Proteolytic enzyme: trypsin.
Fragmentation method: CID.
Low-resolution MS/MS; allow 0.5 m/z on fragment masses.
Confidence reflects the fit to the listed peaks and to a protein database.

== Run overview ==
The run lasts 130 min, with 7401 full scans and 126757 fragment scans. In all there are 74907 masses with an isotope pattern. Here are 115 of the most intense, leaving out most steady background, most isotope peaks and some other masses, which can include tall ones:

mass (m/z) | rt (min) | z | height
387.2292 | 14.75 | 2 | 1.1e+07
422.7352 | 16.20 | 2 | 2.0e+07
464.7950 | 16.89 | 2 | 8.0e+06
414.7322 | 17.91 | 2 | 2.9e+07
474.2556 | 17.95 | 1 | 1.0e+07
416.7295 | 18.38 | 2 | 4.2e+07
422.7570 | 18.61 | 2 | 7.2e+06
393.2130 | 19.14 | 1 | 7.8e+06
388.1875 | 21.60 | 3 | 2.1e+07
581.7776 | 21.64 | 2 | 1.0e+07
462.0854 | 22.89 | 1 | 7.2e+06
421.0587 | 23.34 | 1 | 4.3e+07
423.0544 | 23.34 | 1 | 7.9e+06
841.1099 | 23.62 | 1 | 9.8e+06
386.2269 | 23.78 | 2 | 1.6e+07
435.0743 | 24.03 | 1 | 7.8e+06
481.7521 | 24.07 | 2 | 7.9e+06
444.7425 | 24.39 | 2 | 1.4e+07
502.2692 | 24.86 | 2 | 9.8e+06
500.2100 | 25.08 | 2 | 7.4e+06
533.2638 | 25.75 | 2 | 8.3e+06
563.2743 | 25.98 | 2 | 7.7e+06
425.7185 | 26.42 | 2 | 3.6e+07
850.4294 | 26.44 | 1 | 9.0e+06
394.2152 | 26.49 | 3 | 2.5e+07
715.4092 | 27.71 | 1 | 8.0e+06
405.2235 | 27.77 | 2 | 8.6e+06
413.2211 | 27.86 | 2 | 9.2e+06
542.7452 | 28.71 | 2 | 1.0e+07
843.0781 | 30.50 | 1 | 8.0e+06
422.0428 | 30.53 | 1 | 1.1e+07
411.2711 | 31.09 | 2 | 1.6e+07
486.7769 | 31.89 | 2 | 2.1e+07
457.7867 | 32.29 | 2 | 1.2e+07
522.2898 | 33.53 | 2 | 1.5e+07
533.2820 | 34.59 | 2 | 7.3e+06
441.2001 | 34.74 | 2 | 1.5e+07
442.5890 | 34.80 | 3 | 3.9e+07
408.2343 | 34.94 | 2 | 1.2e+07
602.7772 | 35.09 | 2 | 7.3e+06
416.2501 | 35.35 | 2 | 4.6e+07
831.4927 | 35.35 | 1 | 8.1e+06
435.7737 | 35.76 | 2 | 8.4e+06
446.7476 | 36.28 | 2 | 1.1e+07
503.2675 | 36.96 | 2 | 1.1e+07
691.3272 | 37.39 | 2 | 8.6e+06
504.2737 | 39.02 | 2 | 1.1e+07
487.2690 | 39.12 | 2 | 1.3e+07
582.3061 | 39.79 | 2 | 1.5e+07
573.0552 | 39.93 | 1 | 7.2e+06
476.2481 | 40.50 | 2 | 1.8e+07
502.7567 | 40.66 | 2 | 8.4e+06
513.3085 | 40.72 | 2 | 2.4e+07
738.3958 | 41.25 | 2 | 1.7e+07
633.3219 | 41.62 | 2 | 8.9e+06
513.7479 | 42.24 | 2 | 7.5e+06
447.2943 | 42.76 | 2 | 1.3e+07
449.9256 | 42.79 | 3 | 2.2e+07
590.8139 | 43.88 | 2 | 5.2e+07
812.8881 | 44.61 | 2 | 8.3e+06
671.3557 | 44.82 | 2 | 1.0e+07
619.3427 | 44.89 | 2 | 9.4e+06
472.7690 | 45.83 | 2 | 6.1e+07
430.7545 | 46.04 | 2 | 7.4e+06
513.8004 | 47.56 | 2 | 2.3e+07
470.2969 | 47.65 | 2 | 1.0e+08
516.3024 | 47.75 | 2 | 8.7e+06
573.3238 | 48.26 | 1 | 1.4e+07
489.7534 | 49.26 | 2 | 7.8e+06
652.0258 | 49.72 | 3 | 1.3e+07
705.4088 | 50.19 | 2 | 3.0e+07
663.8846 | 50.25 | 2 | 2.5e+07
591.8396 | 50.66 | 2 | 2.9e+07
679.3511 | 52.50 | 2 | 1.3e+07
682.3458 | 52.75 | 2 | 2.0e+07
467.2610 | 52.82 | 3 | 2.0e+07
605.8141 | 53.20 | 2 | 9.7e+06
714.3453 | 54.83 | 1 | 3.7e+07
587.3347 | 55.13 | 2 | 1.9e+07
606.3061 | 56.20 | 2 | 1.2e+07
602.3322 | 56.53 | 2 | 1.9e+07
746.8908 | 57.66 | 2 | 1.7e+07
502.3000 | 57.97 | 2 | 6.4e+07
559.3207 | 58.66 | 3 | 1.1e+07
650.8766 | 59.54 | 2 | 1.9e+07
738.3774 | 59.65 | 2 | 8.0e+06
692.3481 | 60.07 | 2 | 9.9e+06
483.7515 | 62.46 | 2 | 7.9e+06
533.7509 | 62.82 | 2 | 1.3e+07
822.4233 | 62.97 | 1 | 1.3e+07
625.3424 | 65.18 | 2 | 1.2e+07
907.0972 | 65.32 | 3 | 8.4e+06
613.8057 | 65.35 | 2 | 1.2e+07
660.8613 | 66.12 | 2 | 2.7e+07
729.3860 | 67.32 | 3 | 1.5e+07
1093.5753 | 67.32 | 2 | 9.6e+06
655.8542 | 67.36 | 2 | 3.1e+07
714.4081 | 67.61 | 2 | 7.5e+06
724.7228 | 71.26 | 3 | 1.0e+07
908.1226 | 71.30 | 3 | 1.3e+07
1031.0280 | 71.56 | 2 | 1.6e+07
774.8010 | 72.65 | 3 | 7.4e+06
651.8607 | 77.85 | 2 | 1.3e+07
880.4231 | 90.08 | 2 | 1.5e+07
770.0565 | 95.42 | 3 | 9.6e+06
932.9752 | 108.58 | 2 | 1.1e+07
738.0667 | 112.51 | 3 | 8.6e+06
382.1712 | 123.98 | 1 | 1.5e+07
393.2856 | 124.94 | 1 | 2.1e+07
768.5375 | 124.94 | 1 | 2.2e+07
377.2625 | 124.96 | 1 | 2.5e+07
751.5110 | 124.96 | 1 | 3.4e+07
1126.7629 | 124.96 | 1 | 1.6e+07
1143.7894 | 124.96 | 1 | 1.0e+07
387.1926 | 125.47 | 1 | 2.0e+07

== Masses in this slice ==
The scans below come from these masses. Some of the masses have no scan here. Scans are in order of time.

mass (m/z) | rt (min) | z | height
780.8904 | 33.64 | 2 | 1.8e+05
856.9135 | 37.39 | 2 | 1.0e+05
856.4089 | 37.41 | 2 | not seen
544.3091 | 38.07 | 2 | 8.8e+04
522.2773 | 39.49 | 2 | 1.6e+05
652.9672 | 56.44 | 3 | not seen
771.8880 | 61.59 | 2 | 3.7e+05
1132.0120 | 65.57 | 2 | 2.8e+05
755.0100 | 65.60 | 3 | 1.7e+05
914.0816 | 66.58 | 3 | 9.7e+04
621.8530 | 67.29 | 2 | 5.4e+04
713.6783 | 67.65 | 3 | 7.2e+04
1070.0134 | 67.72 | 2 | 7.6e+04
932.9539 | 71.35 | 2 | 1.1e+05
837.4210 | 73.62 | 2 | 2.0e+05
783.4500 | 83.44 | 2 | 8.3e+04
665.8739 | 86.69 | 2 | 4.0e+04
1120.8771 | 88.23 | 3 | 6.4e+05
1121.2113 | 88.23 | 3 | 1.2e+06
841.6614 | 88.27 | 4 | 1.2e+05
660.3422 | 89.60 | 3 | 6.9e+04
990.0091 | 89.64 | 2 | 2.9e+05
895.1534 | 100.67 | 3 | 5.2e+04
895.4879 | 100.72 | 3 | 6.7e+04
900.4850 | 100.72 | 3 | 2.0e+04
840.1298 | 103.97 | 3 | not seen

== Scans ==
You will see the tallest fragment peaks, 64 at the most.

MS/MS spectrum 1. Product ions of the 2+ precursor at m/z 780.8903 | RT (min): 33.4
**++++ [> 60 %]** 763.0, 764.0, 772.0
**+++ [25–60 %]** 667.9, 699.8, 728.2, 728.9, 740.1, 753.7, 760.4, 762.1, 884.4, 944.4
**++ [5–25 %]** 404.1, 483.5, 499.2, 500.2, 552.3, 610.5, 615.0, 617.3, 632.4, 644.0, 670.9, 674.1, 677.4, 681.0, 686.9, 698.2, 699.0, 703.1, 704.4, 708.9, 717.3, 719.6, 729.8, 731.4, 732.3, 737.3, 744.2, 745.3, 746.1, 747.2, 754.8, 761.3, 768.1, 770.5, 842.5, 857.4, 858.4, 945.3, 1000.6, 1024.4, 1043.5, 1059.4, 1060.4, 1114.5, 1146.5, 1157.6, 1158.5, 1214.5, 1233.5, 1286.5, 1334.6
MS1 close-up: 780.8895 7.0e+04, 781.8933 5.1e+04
Identified fragments:
- 404.1: y4
- 632.4: y6 +EV
- 760.4: y7 +Q
- 857.4: y8 +P
- 944.4: y9 +S
- 1059.4: y10 +D
- 1146.5: y11 +S
- 1233.5: y12 +S
- 1334.6: y13 +T
- 667.9: y13++
- 617.3: b6
- 704.4: b7 +S
- 1157.6: b11
- 1286.5: b12 +E
- 772.0: precursor-H2O++
- 761.3: y7 M+1
- 858.4: y8 M+1
- 945.3: y9 M+1
- 1060.4: y10 M+1
- 1158.5: b11 M+1
Top candidate: IITSSDSPQEVEAGK (99%)

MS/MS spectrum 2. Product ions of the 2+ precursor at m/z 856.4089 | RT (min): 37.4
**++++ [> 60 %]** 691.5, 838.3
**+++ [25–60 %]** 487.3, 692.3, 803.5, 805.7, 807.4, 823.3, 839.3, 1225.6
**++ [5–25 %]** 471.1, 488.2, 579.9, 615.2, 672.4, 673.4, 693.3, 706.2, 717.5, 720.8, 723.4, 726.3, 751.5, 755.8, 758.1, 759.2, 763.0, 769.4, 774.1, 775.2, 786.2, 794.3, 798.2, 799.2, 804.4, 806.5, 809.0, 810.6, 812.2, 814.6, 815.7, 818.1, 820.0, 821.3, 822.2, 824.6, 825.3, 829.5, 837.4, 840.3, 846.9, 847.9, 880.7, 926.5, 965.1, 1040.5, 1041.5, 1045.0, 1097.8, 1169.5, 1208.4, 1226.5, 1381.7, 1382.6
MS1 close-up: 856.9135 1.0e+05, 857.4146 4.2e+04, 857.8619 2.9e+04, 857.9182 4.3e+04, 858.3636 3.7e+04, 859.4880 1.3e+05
Identified fragments:
- 487.3: y4
- 829.5: y8
- 926.5: y9 +P
- 1040.5: y10 +N
- 1169.5: y11 +E
- 672.4: b7
- 1225.6: b13
- 769.4: b8-NH3
- 488.2: y4 M+1
- 1041.5: y10 M+1
- 1226.5: b13 M+1
Top candidate: ALADTAENPVDGAPENK (90%)

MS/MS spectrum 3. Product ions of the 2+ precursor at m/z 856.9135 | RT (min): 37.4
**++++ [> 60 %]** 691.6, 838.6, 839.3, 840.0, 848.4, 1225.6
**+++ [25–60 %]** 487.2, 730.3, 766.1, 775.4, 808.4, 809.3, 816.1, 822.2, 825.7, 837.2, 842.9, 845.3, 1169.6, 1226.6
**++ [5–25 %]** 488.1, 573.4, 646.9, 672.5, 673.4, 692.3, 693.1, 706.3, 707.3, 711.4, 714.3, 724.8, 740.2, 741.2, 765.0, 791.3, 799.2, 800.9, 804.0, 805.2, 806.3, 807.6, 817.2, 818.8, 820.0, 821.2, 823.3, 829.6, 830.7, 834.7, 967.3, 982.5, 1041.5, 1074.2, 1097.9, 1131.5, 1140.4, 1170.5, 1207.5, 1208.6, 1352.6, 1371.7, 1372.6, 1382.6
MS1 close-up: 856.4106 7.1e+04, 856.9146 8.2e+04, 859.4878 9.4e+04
Identified fragments:
- 487.2: y4
- 730.3: y7 +DGA
- 1169.6: y11
- 672.5: b7
- 982.5: b10 +NPV
- 1225.6: b13 +DGA
- 1207.5: b13-H2O
- 488.1: y4 M+1
- 1170.5: y11 M+1
- 1226.6: b13 M+1
Top candidate: ALADTAENPVDGAPENK as its M+1 isotope (50%)

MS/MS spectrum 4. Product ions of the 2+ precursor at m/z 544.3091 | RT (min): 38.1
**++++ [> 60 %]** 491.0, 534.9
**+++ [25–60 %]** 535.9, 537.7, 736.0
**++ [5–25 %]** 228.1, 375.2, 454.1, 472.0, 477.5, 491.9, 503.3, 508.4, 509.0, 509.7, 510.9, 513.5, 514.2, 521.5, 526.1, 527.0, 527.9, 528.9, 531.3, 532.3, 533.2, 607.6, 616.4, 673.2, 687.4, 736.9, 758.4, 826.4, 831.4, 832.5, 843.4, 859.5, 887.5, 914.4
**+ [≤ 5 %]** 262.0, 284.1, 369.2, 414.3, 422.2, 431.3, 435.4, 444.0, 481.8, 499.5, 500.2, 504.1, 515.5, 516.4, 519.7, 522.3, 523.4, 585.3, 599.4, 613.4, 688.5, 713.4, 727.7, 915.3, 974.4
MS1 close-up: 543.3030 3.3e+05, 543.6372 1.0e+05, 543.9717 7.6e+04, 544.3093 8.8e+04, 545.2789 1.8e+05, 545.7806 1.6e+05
Identified fragments:
- 262.0: y2 +SR
- 375.2: y3 +I
- 503.3: y4 +Q
- 616.4: y5 +I
- 687.4: y6 +A
- 758.4: y7 +A
- 887.5: y8 +E
- 974.4: y9 +S
- 585.3: b6
- 713.4: b7 +Q
- 826.4: b8 +I
- 599.4: y5-NH3
- 534.9: precursor-H2O++
- 504.1: y4 M+1
- 688.5: y6 M+1
Top candidate: ISEAAIQISR (99%)

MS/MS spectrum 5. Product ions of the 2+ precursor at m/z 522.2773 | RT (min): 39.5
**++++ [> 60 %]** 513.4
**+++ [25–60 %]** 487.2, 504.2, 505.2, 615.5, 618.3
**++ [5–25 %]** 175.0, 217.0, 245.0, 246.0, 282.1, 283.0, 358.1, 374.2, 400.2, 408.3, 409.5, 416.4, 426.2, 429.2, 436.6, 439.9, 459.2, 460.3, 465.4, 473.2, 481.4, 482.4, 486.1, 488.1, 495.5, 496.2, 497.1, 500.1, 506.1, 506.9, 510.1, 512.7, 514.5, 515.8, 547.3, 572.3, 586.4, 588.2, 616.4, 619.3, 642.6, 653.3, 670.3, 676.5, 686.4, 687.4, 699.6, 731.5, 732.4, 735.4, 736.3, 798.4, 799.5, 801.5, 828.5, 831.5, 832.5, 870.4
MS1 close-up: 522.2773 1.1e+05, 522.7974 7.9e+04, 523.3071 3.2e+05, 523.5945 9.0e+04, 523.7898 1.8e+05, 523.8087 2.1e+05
Identified fragments:
- 175.0: y1 +R
- 374.2: y3 +QA
- 487.2: y4 +L
- 615.5: y5 +Q
- 686.4: y6 +A
- 799.5: y7 +L
- 245.0: b2 +DE
- 358.1: b3 +L
- 429.2: b4 +A
- 670.3: b6 +QL
- 798.4: b7 +Q
- 653.3: b6-NH3
- 217.0: a2
- 513.4: precursor-H2O++
- 488.1: y4 M+1
- 687.4: y6 M+1
Top candidate: DELAQLQAR (99%)

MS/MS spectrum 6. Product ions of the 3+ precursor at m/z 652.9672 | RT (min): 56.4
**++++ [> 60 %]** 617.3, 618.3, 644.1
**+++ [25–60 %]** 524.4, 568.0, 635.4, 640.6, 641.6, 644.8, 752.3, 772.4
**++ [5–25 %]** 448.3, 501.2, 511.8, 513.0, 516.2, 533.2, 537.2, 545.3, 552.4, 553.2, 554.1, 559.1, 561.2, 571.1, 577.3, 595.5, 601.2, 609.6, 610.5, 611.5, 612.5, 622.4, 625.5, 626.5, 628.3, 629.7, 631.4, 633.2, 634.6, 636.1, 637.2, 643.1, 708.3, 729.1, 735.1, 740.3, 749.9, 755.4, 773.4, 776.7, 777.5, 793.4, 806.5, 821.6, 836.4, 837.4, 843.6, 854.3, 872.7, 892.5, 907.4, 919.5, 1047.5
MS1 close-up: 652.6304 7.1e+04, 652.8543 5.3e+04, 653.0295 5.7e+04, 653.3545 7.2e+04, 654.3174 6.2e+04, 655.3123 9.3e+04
Identified fragments:
- 448.3: y3 +LC(+57.02)R
- 577.3: y4 +E
- 708.3: y5 +M
- 836.4: y6 +Q
- 907.4: y7 +A
- 609.6: y10++ +NPV
- 729.1: y13++ +PAA
- 843.6: y15++ +ND
- 501.2: b5
- 740.3: b8 +PAA
- 854.3: b9 +N
- 561.2: b12++ +PVA
- 625.5: b13++ +Q
- 755.4: b15++ +ME
- 837.4: b9-NH3
- 552.4: y9++ or b12-H2O++
Top candidate: GDVNDPAANPVAQMELC(+57.02)R (99%)

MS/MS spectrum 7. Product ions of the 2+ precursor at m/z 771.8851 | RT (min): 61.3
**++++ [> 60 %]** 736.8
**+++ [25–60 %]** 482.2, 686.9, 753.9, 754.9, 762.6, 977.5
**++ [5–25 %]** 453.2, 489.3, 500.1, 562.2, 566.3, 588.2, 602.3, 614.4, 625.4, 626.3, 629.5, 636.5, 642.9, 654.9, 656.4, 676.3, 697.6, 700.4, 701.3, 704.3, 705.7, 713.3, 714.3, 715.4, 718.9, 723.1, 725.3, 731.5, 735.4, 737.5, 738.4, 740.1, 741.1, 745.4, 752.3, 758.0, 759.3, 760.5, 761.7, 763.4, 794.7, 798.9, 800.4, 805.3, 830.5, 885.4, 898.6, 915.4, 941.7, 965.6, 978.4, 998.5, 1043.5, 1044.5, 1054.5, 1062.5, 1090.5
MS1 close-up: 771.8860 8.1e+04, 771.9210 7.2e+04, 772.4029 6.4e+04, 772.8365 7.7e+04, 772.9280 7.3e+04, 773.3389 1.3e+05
Identified fragments:
- 489.3: y5
- 602.3: y6 +I
- 830.5: y8 +NN
- 977.5: y9 +F
- 1090.5: y10 +L
- 614.4: y11++ +H
- 642.9: y12++ +G
- 700.4: y13++ +D
- 453.2: b4
- 566.3: b5 +L
- 713.3: b6 +F
- 1054.5: b9 +NNI
- 656.4: b12++ +SLG
- 762.6: precursor-H2O++
- 978.4: y9 M+1
Top candidate: (+42.01)-TDGHLFNNISLGGR (99%)

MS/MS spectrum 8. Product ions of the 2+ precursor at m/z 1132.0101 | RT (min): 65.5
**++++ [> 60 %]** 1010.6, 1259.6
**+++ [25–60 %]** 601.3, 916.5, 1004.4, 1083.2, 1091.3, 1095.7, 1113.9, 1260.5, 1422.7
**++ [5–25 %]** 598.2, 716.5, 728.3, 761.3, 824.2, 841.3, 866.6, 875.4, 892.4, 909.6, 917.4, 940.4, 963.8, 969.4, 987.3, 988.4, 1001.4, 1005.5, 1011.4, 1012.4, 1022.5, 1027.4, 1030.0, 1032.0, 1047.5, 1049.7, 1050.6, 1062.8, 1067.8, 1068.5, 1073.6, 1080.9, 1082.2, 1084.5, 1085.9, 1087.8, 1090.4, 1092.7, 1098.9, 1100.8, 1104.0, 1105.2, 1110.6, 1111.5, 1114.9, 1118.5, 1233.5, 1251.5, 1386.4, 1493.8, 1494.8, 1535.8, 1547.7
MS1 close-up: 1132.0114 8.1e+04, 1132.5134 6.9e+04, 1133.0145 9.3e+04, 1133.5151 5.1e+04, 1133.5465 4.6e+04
Identified fragments:
- 601.3: y6
- 716.5: y7 +D
- 916.5: y9 +TV
- 1259.6: y12 +MPD
- 1422.7: y13 +Y
- 1535.8: y14 +L
- 1010.6: y18++
- 728.3: b6
- 841.3: b7 +L
- 1004.4: b8 +Y
- 1547.7: b13
- 1110.6: y11-H2O
- 824.2: b7-NH3
- 1118.5: b9-NH3
- 917.4: y9 M+1
- 1005.5: b8 M+1
- 1260.5: y12 M+1
Top candidate: NEPEEELYMPDTVDVVGGNR (90%)

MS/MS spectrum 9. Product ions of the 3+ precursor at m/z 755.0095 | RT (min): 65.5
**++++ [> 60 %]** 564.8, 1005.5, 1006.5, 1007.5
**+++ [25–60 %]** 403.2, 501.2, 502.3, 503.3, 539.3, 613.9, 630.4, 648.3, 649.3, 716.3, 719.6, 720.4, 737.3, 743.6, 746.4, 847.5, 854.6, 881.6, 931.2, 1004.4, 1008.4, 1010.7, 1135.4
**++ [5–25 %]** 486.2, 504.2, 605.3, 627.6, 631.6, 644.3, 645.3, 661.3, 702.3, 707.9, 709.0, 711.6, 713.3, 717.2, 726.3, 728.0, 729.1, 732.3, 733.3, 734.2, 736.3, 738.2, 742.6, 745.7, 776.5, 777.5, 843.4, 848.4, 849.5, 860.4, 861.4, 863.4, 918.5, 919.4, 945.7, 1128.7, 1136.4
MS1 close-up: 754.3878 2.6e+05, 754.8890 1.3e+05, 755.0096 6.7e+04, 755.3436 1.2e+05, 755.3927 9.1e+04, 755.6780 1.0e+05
The same neutral mass as scan 8, in a different charge state and at about the same time. Recurring here: scan 8's b8, y7 and y18++.
Identified fragments:
- 403.2: y4
- 502.3: y5 +V
- 716.3: y7 +DV
- 1128.7: y11
- 564.8: y11++
- 630.4: y12++ +M
- 1010.7: y18++
- 1004.4: b8
- 1135.4: b9 +M
- 881.6: b15++
- 931.2: b16++ +V
- 1136.4: b9 M+1
Top candidate: NEPEEELYMPDTVDVVGGNR (90%)

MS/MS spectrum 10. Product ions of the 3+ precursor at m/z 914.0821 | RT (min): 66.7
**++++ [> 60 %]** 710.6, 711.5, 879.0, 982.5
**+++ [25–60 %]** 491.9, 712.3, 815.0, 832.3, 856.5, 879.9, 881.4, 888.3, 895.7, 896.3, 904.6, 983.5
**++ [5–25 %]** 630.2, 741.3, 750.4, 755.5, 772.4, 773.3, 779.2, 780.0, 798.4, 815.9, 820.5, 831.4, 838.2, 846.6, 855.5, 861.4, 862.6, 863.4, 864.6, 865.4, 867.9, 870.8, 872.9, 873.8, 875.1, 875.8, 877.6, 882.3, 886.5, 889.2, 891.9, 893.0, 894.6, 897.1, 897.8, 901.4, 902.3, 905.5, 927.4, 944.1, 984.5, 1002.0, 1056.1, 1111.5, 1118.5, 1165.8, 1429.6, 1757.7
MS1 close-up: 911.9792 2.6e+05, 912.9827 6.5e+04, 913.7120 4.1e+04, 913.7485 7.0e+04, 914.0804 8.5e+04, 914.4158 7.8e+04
Identified fragments:
- 630.2: y5
- 798.4: y7 +PA
- 982.5: y9 +PS
- 491.9: y9++
- 1111.5: y10 +E
- 755.5: b6
- 856.5: b7 +T
- 927.4: b8 +A
- 750.4: b14++
- 815.0: b15++ +E
- 1757.7: b16 +E
- 741.3: b14-H2O++
- 983.5: y9 M+1
Top candidate: FLYSPFTADDAEAAEEPSPAEEQPK as its M+1 isotope (90%)

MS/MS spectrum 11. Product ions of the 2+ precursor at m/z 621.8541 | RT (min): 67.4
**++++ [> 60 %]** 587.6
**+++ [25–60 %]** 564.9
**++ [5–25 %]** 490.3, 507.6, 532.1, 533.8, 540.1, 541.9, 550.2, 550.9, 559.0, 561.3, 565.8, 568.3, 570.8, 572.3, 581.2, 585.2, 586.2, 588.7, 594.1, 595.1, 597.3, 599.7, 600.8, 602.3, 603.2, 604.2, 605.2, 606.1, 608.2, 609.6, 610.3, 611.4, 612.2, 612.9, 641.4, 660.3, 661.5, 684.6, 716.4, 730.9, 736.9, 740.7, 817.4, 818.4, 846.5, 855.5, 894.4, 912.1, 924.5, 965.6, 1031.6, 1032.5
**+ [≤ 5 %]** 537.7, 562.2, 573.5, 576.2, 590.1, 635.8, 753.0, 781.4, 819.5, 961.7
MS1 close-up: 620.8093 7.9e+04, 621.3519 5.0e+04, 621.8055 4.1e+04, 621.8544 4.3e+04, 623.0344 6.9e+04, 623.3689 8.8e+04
Identified fragments:
- 587.6: y5
- 716.4: y6 +E
- 817.4: y7 +T
- 1031.6: y9 +DV
- 564.9: y10++ +P
- 612.2: precursor-H2O++
- 588.7: y5 M+1
- 818.4: y7 M+1
Top candidate: LPDVTELDVLK as its M+1 isotope (98%)

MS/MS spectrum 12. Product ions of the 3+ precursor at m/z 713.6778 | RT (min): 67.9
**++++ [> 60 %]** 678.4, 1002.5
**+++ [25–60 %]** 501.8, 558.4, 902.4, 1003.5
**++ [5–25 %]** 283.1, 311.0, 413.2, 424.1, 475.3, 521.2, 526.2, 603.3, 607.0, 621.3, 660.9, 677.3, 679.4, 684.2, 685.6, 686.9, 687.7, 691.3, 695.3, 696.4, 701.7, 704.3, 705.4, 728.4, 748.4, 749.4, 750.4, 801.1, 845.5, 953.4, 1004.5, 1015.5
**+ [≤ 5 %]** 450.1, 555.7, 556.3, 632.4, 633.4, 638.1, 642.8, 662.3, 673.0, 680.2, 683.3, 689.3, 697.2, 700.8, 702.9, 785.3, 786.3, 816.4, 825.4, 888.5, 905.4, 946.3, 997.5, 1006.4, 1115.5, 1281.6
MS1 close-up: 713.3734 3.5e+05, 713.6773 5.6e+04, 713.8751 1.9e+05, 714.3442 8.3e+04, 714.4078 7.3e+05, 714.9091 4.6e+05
Identified fragments:
- 450.1: y3 +C(+57.02)DR
- 521.2: y4 +A
- 684.2: y5 +Y
- 785.3: y6 +T
- 997.5: y8 +VL
- 677.3: y12++
- 621.3: b12++
- 728.4: b14++ +LT
- 845.5: b16++ +YA
- 801.1: b15-H2O++
- 704.3: y13-NH3++ or y13-H2O++
Top candidate: LIAEC(+57.02)QAADAVVLTYAC(+57.02)DR (90%)

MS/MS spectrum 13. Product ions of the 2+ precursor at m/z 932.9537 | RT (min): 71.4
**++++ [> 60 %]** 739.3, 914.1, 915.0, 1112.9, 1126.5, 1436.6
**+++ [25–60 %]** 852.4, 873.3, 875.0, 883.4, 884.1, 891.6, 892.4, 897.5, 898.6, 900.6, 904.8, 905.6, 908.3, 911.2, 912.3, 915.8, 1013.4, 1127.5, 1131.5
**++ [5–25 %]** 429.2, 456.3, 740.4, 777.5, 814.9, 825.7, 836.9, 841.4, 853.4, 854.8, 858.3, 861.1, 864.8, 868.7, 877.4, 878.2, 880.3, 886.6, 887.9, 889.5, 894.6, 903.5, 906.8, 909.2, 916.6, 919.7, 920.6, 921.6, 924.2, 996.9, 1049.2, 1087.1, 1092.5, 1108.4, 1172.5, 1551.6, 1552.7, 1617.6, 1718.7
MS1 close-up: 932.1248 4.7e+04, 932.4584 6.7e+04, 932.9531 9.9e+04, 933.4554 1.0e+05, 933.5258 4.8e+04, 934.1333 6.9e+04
Identified fragments:
- 739.3: y7
- 852.4: y8 +I
- 1436.6: y14
- 1551.6: y15 +D
- 429.2: b4
- 1013.4: b10
- 1126.5: b11 +I
- 1617.6: b16
- 1718.7: b17 +T
- 1108.4: b11-H2O
- 924.2: precursor-H2O++
- 740.4: y7 M+1
- 853.4: y8 M+1
- 1127.5: b11 M+1
- 1552.7: y15 M+1
Top candidate: SILDPGDSDIISTTTTTQ (80%)

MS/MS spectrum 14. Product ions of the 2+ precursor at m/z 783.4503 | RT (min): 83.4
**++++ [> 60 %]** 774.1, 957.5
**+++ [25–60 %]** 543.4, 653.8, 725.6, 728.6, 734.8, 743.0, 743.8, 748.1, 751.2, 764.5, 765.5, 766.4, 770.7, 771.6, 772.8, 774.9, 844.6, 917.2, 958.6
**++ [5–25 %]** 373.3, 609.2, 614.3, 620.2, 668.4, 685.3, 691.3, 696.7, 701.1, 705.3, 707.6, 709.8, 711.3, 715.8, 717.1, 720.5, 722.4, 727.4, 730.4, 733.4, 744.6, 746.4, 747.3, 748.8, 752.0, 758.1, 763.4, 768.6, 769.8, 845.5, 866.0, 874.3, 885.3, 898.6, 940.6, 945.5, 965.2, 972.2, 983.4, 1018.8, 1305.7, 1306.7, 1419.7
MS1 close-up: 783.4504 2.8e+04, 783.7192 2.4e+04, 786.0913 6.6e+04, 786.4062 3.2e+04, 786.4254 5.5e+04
Identified fragments:
- 373.3: y3 +IIK
- 543.4: y5 +GI
- 614.3: y6 +A
- 844.6: y8 +TE
- 957.5: y9 +L
- 1305.7: y12 +SNF
- 609.2: b5
- 722.4: b6 +L
- 1419.7: b13
- 940.6: y9-NH3
- 705.3: b6-NH3
- 774.1: precursor-H2O++
- 845.5: y8 M+1
- 958.6: y9 M+1
Top candidate: FLSNFLTEAGIIIK (99%)

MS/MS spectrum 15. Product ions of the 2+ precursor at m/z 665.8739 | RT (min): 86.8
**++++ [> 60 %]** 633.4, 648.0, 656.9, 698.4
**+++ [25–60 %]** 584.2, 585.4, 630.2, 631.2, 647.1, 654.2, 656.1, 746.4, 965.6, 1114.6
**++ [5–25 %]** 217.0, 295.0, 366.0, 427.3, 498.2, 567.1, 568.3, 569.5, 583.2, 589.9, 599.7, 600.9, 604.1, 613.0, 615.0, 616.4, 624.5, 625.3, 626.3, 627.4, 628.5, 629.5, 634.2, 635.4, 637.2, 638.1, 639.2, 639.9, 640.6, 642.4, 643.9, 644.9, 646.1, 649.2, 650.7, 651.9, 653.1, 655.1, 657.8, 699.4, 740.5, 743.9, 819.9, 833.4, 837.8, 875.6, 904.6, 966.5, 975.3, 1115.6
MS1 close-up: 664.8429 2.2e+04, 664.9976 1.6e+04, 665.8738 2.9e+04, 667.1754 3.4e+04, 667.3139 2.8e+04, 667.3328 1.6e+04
Identified fragments:
- 217.0: y2 +PT
- 427.3: y4 +PL
- 498.2: y5 +A
- 585.4: y6 +S
- 698.4: y7 +L
- 965.6: y10 +PGL
- 295.0: b2 +FF
- 366.0: b3 +A
- 633.4: b6 +PGL
- 746.4: b7 +L
- 833.4: b8 +S
- 904.6: b9 +A
- 1114.6: b11 +PL
- 656.9: precursor-H2O++
- 634.2: b6 M+1
- 699.4: y7 M+1
- 966.5: y10 M+1
- 1115.6: b11 M+1
Top candidate: FFAPGLLSAPLPT (99%)

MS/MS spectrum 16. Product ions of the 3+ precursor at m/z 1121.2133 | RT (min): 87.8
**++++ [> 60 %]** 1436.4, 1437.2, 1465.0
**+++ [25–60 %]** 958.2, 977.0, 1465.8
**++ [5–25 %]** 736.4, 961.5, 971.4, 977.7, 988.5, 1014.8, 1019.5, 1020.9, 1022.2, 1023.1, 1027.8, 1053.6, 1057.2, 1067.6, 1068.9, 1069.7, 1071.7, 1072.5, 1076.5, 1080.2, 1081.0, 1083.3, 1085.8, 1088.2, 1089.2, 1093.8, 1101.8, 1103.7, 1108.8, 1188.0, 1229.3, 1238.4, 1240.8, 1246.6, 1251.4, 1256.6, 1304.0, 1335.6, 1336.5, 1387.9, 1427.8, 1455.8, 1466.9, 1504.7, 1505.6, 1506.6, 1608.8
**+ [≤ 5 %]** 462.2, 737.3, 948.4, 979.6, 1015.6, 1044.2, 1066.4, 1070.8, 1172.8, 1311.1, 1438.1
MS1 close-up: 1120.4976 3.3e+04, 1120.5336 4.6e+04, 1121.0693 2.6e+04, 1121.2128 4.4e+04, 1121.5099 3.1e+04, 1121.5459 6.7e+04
Identified fragments:
- 1256.6: y12
- 977.0: y18++
- 1246.6: y22++
- 1304.0: y23++ +D
- 1387.9: y25++ +PA
- 1436.4: y26++ +P
- 958.2: y26+++
- 1465.0: y27++ +G
- 1014.8: y28+++ +I
- 1088.2: y30+++ +GY
- 1053.6: b19++
- 1188.0: b22++ +GPD
- 1427.8: y26-H2O++
Top candidate: VGYIGPPADFN(+0.98)YDTWHLGTGPDTLVEIAEGR (35%); or VGYIGPPADFNYDTWHLGTGPDTLVEIAEGR as its M+1 isotope (10%)
A deamidated peptide is hard to tell from a heavier isotope of the unmodified one.

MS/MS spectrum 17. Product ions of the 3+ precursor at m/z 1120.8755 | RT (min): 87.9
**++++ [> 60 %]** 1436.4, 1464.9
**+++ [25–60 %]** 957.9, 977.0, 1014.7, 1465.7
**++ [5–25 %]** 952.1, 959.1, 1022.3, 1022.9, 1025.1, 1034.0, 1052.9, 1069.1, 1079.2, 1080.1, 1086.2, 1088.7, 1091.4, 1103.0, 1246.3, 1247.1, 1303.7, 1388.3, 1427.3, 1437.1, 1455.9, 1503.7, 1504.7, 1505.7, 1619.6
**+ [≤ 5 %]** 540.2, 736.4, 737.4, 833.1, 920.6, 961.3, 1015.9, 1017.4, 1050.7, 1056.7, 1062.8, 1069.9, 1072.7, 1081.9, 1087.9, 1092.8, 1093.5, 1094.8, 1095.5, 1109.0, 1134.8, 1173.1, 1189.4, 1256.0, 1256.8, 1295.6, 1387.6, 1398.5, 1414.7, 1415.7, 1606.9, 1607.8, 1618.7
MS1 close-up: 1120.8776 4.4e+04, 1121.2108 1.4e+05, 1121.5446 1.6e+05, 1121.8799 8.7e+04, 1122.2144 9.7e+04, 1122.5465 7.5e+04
Identified fragments:
- 1256.8: y12
- 1414.7: y14 +GT
- 833.1: y16++ +HL
- 1034.0: y19++ +DTW
- 1246.3: y22++ +FNY
- 1303.7: y23++ +D
- 1387.6: y25++ +PA
- 1436.4: y26++ +P
- 957.9: y26+++
- 1464.9: y27++ +G
- 1014.7: y28+++ +I
- 1069.1: y29+++ +Y
- 1017.4: b10
- 1052.9: b19++
- 1415.7: y14 M+1
Top candidate: VGYIGPPADFNYDTWHLGTGPDTLVEIAEGR (90%)

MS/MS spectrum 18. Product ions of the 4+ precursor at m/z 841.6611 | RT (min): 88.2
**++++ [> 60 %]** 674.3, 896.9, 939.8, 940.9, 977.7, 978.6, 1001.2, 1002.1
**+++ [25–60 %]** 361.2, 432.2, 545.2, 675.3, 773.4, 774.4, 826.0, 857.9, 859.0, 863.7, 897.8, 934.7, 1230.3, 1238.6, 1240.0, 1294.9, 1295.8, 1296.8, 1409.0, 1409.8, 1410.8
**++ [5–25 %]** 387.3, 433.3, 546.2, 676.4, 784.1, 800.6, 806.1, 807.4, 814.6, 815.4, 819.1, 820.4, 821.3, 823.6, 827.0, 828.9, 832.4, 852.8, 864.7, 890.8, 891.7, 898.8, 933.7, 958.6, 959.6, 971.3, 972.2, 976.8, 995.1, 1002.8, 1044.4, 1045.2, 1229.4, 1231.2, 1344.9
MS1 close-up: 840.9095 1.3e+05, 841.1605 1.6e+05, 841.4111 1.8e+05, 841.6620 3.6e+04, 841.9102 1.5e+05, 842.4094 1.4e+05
Identified fragments:
- 361.2: y3 +EGR
- 432.2: y4 +A
- 545.2: y5 +I
- 674.3: y6 +E
- 773.4: y7 +V
- 387.3: y7++
- 1002.8: b18++
- 1294.9: b24++
- 1409.0: b26++ +VE
- 976.8: y18++ or y27+++
- 546.2: y5 M+1
- 675.3: y6 M+1
- 774.4: y7 M+1
Top candidate: VGYIGPPADFNYDTWHLGTGPDTLVEIAEGR as its M+3 isotope (85%); or VGYIGPPADFN(+0.98)YDTWHLGTGPDTLVEIAEGR as its M+2 isotope (5%)
A deamidated peptide is hard to tell from a heavier isotope of the unmodified one.

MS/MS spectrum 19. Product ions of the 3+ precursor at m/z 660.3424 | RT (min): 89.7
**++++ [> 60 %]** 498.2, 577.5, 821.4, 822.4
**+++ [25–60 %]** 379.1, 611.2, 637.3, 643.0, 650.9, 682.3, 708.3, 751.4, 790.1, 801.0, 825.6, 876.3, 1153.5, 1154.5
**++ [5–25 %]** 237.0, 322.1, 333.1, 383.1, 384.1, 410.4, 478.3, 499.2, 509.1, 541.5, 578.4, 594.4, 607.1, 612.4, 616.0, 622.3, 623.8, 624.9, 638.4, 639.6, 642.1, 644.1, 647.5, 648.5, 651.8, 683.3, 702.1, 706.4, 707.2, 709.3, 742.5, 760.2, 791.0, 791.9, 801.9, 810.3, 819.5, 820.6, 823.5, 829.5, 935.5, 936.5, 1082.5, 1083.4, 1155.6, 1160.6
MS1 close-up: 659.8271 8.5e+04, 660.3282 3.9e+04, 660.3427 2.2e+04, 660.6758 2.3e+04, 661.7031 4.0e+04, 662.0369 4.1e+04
Identified fragments:
- 322.1: y2 +FR
- 379.1: y3 +G
- 478.3: y4 +V
- 577.5: y5 +V
- 706.4: y6 +E
- 819.5: y7 +I
- 410.4: y7++
- 790.1: y14++
- 825.6: y15++ +A
- 876.3: y16++ +T
- 498.2: b5
- 760.2: b7 +YV
- 1160.6: b11
- 637.3: b12++ +I
- 702.1: b13++ +E
- 751.4: b14++ +V
- 801.0: b15++ +V
- 829.5: b16++ +G
- 791.9: b15-H2O++
- 820.6: b16-H2O++
- 742.5: b14-H2O++ or b7-H2O
- 499.2: b5 M+1
- 578.4: y5 M+1
Top candidate: DLTAPYVDDGLIEVVGFR (99%)

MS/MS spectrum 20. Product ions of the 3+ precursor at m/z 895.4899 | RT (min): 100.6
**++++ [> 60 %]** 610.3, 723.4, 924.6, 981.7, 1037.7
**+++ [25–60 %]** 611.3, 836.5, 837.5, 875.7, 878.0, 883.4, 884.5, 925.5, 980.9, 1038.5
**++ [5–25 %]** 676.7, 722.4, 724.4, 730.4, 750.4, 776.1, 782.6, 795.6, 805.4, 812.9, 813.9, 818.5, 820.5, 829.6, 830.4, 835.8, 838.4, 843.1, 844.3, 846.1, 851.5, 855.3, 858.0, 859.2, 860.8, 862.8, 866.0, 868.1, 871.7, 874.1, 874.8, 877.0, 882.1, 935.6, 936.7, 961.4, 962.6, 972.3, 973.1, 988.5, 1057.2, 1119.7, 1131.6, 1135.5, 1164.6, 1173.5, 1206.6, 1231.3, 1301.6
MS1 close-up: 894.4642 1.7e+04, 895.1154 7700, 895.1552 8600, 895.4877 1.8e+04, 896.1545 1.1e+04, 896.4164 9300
Identified fragments:
- 610.3: y6
- 723.4: y7 +I
- 836.5: y8 +I
- 935.6: y9 +V
- 676.7: y13++
- 862.8: y17++
- 924.6: b18++
- 980.9: b19++ +I
- 1037.7: b20++ +I
- 1206.6: b24++
- 818.5: b16++ or y8-H2O
- 724.4: y7 M+1
- 837.5: y8 M+1
Top candidate: GFLGQSQLESALTGMDLVIIPAGIPR as its M+1 isotope (90%)

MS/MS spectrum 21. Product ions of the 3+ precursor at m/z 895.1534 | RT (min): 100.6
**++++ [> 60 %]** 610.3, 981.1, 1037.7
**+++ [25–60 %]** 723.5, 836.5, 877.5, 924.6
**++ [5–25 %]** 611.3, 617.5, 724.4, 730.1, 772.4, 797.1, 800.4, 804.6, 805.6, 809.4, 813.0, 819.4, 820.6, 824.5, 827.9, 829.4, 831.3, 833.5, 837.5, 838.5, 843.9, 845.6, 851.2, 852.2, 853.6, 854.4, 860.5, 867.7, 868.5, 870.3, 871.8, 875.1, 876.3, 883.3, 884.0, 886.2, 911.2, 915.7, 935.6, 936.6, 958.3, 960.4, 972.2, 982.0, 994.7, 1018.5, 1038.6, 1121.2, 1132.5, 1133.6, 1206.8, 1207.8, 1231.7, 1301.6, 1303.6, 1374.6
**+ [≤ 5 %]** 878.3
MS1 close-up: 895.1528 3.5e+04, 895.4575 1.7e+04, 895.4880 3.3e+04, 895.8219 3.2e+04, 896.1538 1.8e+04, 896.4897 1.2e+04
Identified fragments:
- 610.3: y6
- 723.5: y7 +I
- 836.5: y8 +I
- 935.6: y9 +V
- 831.3: b8
- 960.4: b9 +E
- 875.1: b17++
- 924.6: b18++ +V
- 981.1: b19++ +I
- 1037.7: b20++ +I
- 1206.8: b24++
- 853.6: y17-H2O++
- 972.2: b19-H2O++
- 611.3: y6 M+1
- 724.4: y7 M+1
- 837.5: y8 M+1
- 936.6: y9 M+1
Top candidate: GFLGQSQLESALTGMDLVIIPAGIPR (90%)

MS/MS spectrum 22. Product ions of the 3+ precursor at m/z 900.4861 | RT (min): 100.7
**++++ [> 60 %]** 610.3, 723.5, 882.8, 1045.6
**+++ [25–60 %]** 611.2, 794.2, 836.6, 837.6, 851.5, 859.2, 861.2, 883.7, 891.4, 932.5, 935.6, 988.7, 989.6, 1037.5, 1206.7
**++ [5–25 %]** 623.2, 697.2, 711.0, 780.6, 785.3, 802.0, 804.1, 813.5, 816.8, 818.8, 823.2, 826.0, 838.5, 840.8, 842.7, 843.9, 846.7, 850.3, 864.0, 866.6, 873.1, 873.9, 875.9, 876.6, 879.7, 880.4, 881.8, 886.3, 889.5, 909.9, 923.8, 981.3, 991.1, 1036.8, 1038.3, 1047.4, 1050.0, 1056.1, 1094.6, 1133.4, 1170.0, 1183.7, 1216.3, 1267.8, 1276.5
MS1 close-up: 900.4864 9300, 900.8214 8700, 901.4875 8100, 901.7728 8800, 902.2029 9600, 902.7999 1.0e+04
Against scan 21, this peptide measures about 16.00 Da heavier. The peaks in common include that scan's y6, y7, y8 and y9. Moved by the same mass, divided by the ion's charge: scan 21's b17++ to 882.8, b18++ to 932.5, b20++ to 1045.6.
Identified fragments:
- 610.3: y6
- 723.5: y7 +I
- 836.6: y8 +I
- 935.6: y9 +V
- 882.8: b17++
- 932.5: b18++ +V
- 1045.6: b20++ +II
- 611.2: y6 M+1
- 837.6: y8 M+1
Top candidate: GFLGQSQLESALTGM(+15.99)DLVIIPAGIPR (90%)

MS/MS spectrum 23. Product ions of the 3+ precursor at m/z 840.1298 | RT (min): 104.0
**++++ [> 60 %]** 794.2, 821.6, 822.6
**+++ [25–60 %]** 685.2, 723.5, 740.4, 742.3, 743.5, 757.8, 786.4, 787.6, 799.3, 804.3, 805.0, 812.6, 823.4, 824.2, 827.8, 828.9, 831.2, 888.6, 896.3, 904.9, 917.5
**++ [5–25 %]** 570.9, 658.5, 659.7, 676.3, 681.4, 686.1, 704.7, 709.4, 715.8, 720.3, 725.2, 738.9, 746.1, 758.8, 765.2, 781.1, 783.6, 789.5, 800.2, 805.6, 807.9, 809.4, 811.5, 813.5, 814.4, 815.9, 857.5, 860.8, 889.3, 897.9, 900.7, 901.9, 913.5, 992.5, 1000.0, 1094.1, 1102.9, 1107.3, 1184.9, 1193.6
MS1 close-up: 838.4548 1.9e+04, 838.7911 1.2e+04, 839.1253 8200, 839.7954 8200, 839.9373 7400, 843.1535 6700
Identified fragments:
- 685.2: y7
- 742.3: y8 +G
- 799.3: y9 +G
- 681.4: b13++
- 794.2: b15++ +LL
- 888.6: b17++ +MG
- 917.5: b18++ +G
- 1107.3: b22++
- 686.1: y7 M+1
- 800.2: y9 M+1
Top candidate: TVNLLGALHTVELLLMGGPPGETGK as its M+1 isotope (45%)

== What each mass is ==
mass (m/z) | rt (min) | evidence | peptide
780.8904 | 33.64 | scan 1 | IITSSDSPQEVEAGK
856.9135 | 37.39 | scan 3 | ALADTAENPVDGAPENK as its M+1 isotope (uncertain)
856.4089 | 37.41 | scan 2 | ALADTAENPVDGAPENK
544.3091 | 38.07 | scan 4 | ISEAAIQISR
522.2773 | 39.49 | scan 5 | DELAQLQAR
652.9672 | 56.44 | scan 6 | GDVNDPAANPVAQMELC(+57.02)R
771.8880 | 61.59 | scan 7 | (+42.01)-TDGHLFNNISLGGR
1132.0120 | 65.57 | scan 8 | NEPEEELYMPDTVDVVGGNR
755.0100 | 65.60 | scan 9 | NEPEEELYMPDTVDVVGGNR
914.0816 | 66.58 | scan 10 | FLYSPFTADDAEAAEEPSPAEEQPK as its M+1 isotope
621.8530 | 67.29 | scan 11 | LPDVTELDVLK as its M+1 isotope
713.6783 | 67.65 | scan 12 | LIAEC(+57.02)QAADAVVLTYAC(+57.02)DR
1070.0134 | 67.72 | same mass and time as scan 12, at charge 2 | LIAEC(+57.02)QAADAVVLTYAC(+57.02)DR
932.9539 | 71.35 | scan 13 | SILDPGDSDIISTTTTTQ (uncertain)
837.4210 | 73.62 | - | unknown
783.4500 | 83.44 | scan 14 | FLSNFLTEAGIIIK
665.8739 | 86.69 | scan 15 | FFAPGLLSAPLPT
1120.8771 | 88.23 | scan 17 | VGYIGPPADFNYDTWHLGTGPDTLVEIAEGR
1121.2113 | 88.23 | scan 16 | VGYIGPPADFN(+0.98)YDTWHLGTGPDTLVEIAEGR (only a guess)
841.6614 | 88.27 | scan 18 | VGYIGPPADFNYDTWHLGTGPDTLVEIAEGR as its M+3 isotope
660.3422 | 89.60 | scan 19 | DLTAPYVDDGLIEVVGFR
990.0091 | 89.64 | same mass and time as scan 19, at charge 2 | DLTAPYVDDGLIEVVGFR
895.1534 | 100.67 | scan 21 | GFLGQSQLESALTGMDLVIIPAGIPR
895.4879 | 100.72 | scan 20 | GFLGQSQLESALTGMDLVIIPAGIPR as its M+1 isotope
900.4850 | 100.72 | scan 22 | GFLGQSQLESALTGM(+15.99)DLVIIPAGIPR
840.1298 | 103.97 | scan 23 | TVNLLGALHTVELLLMGGPPGETGK as its M+1 isotope (only a guess)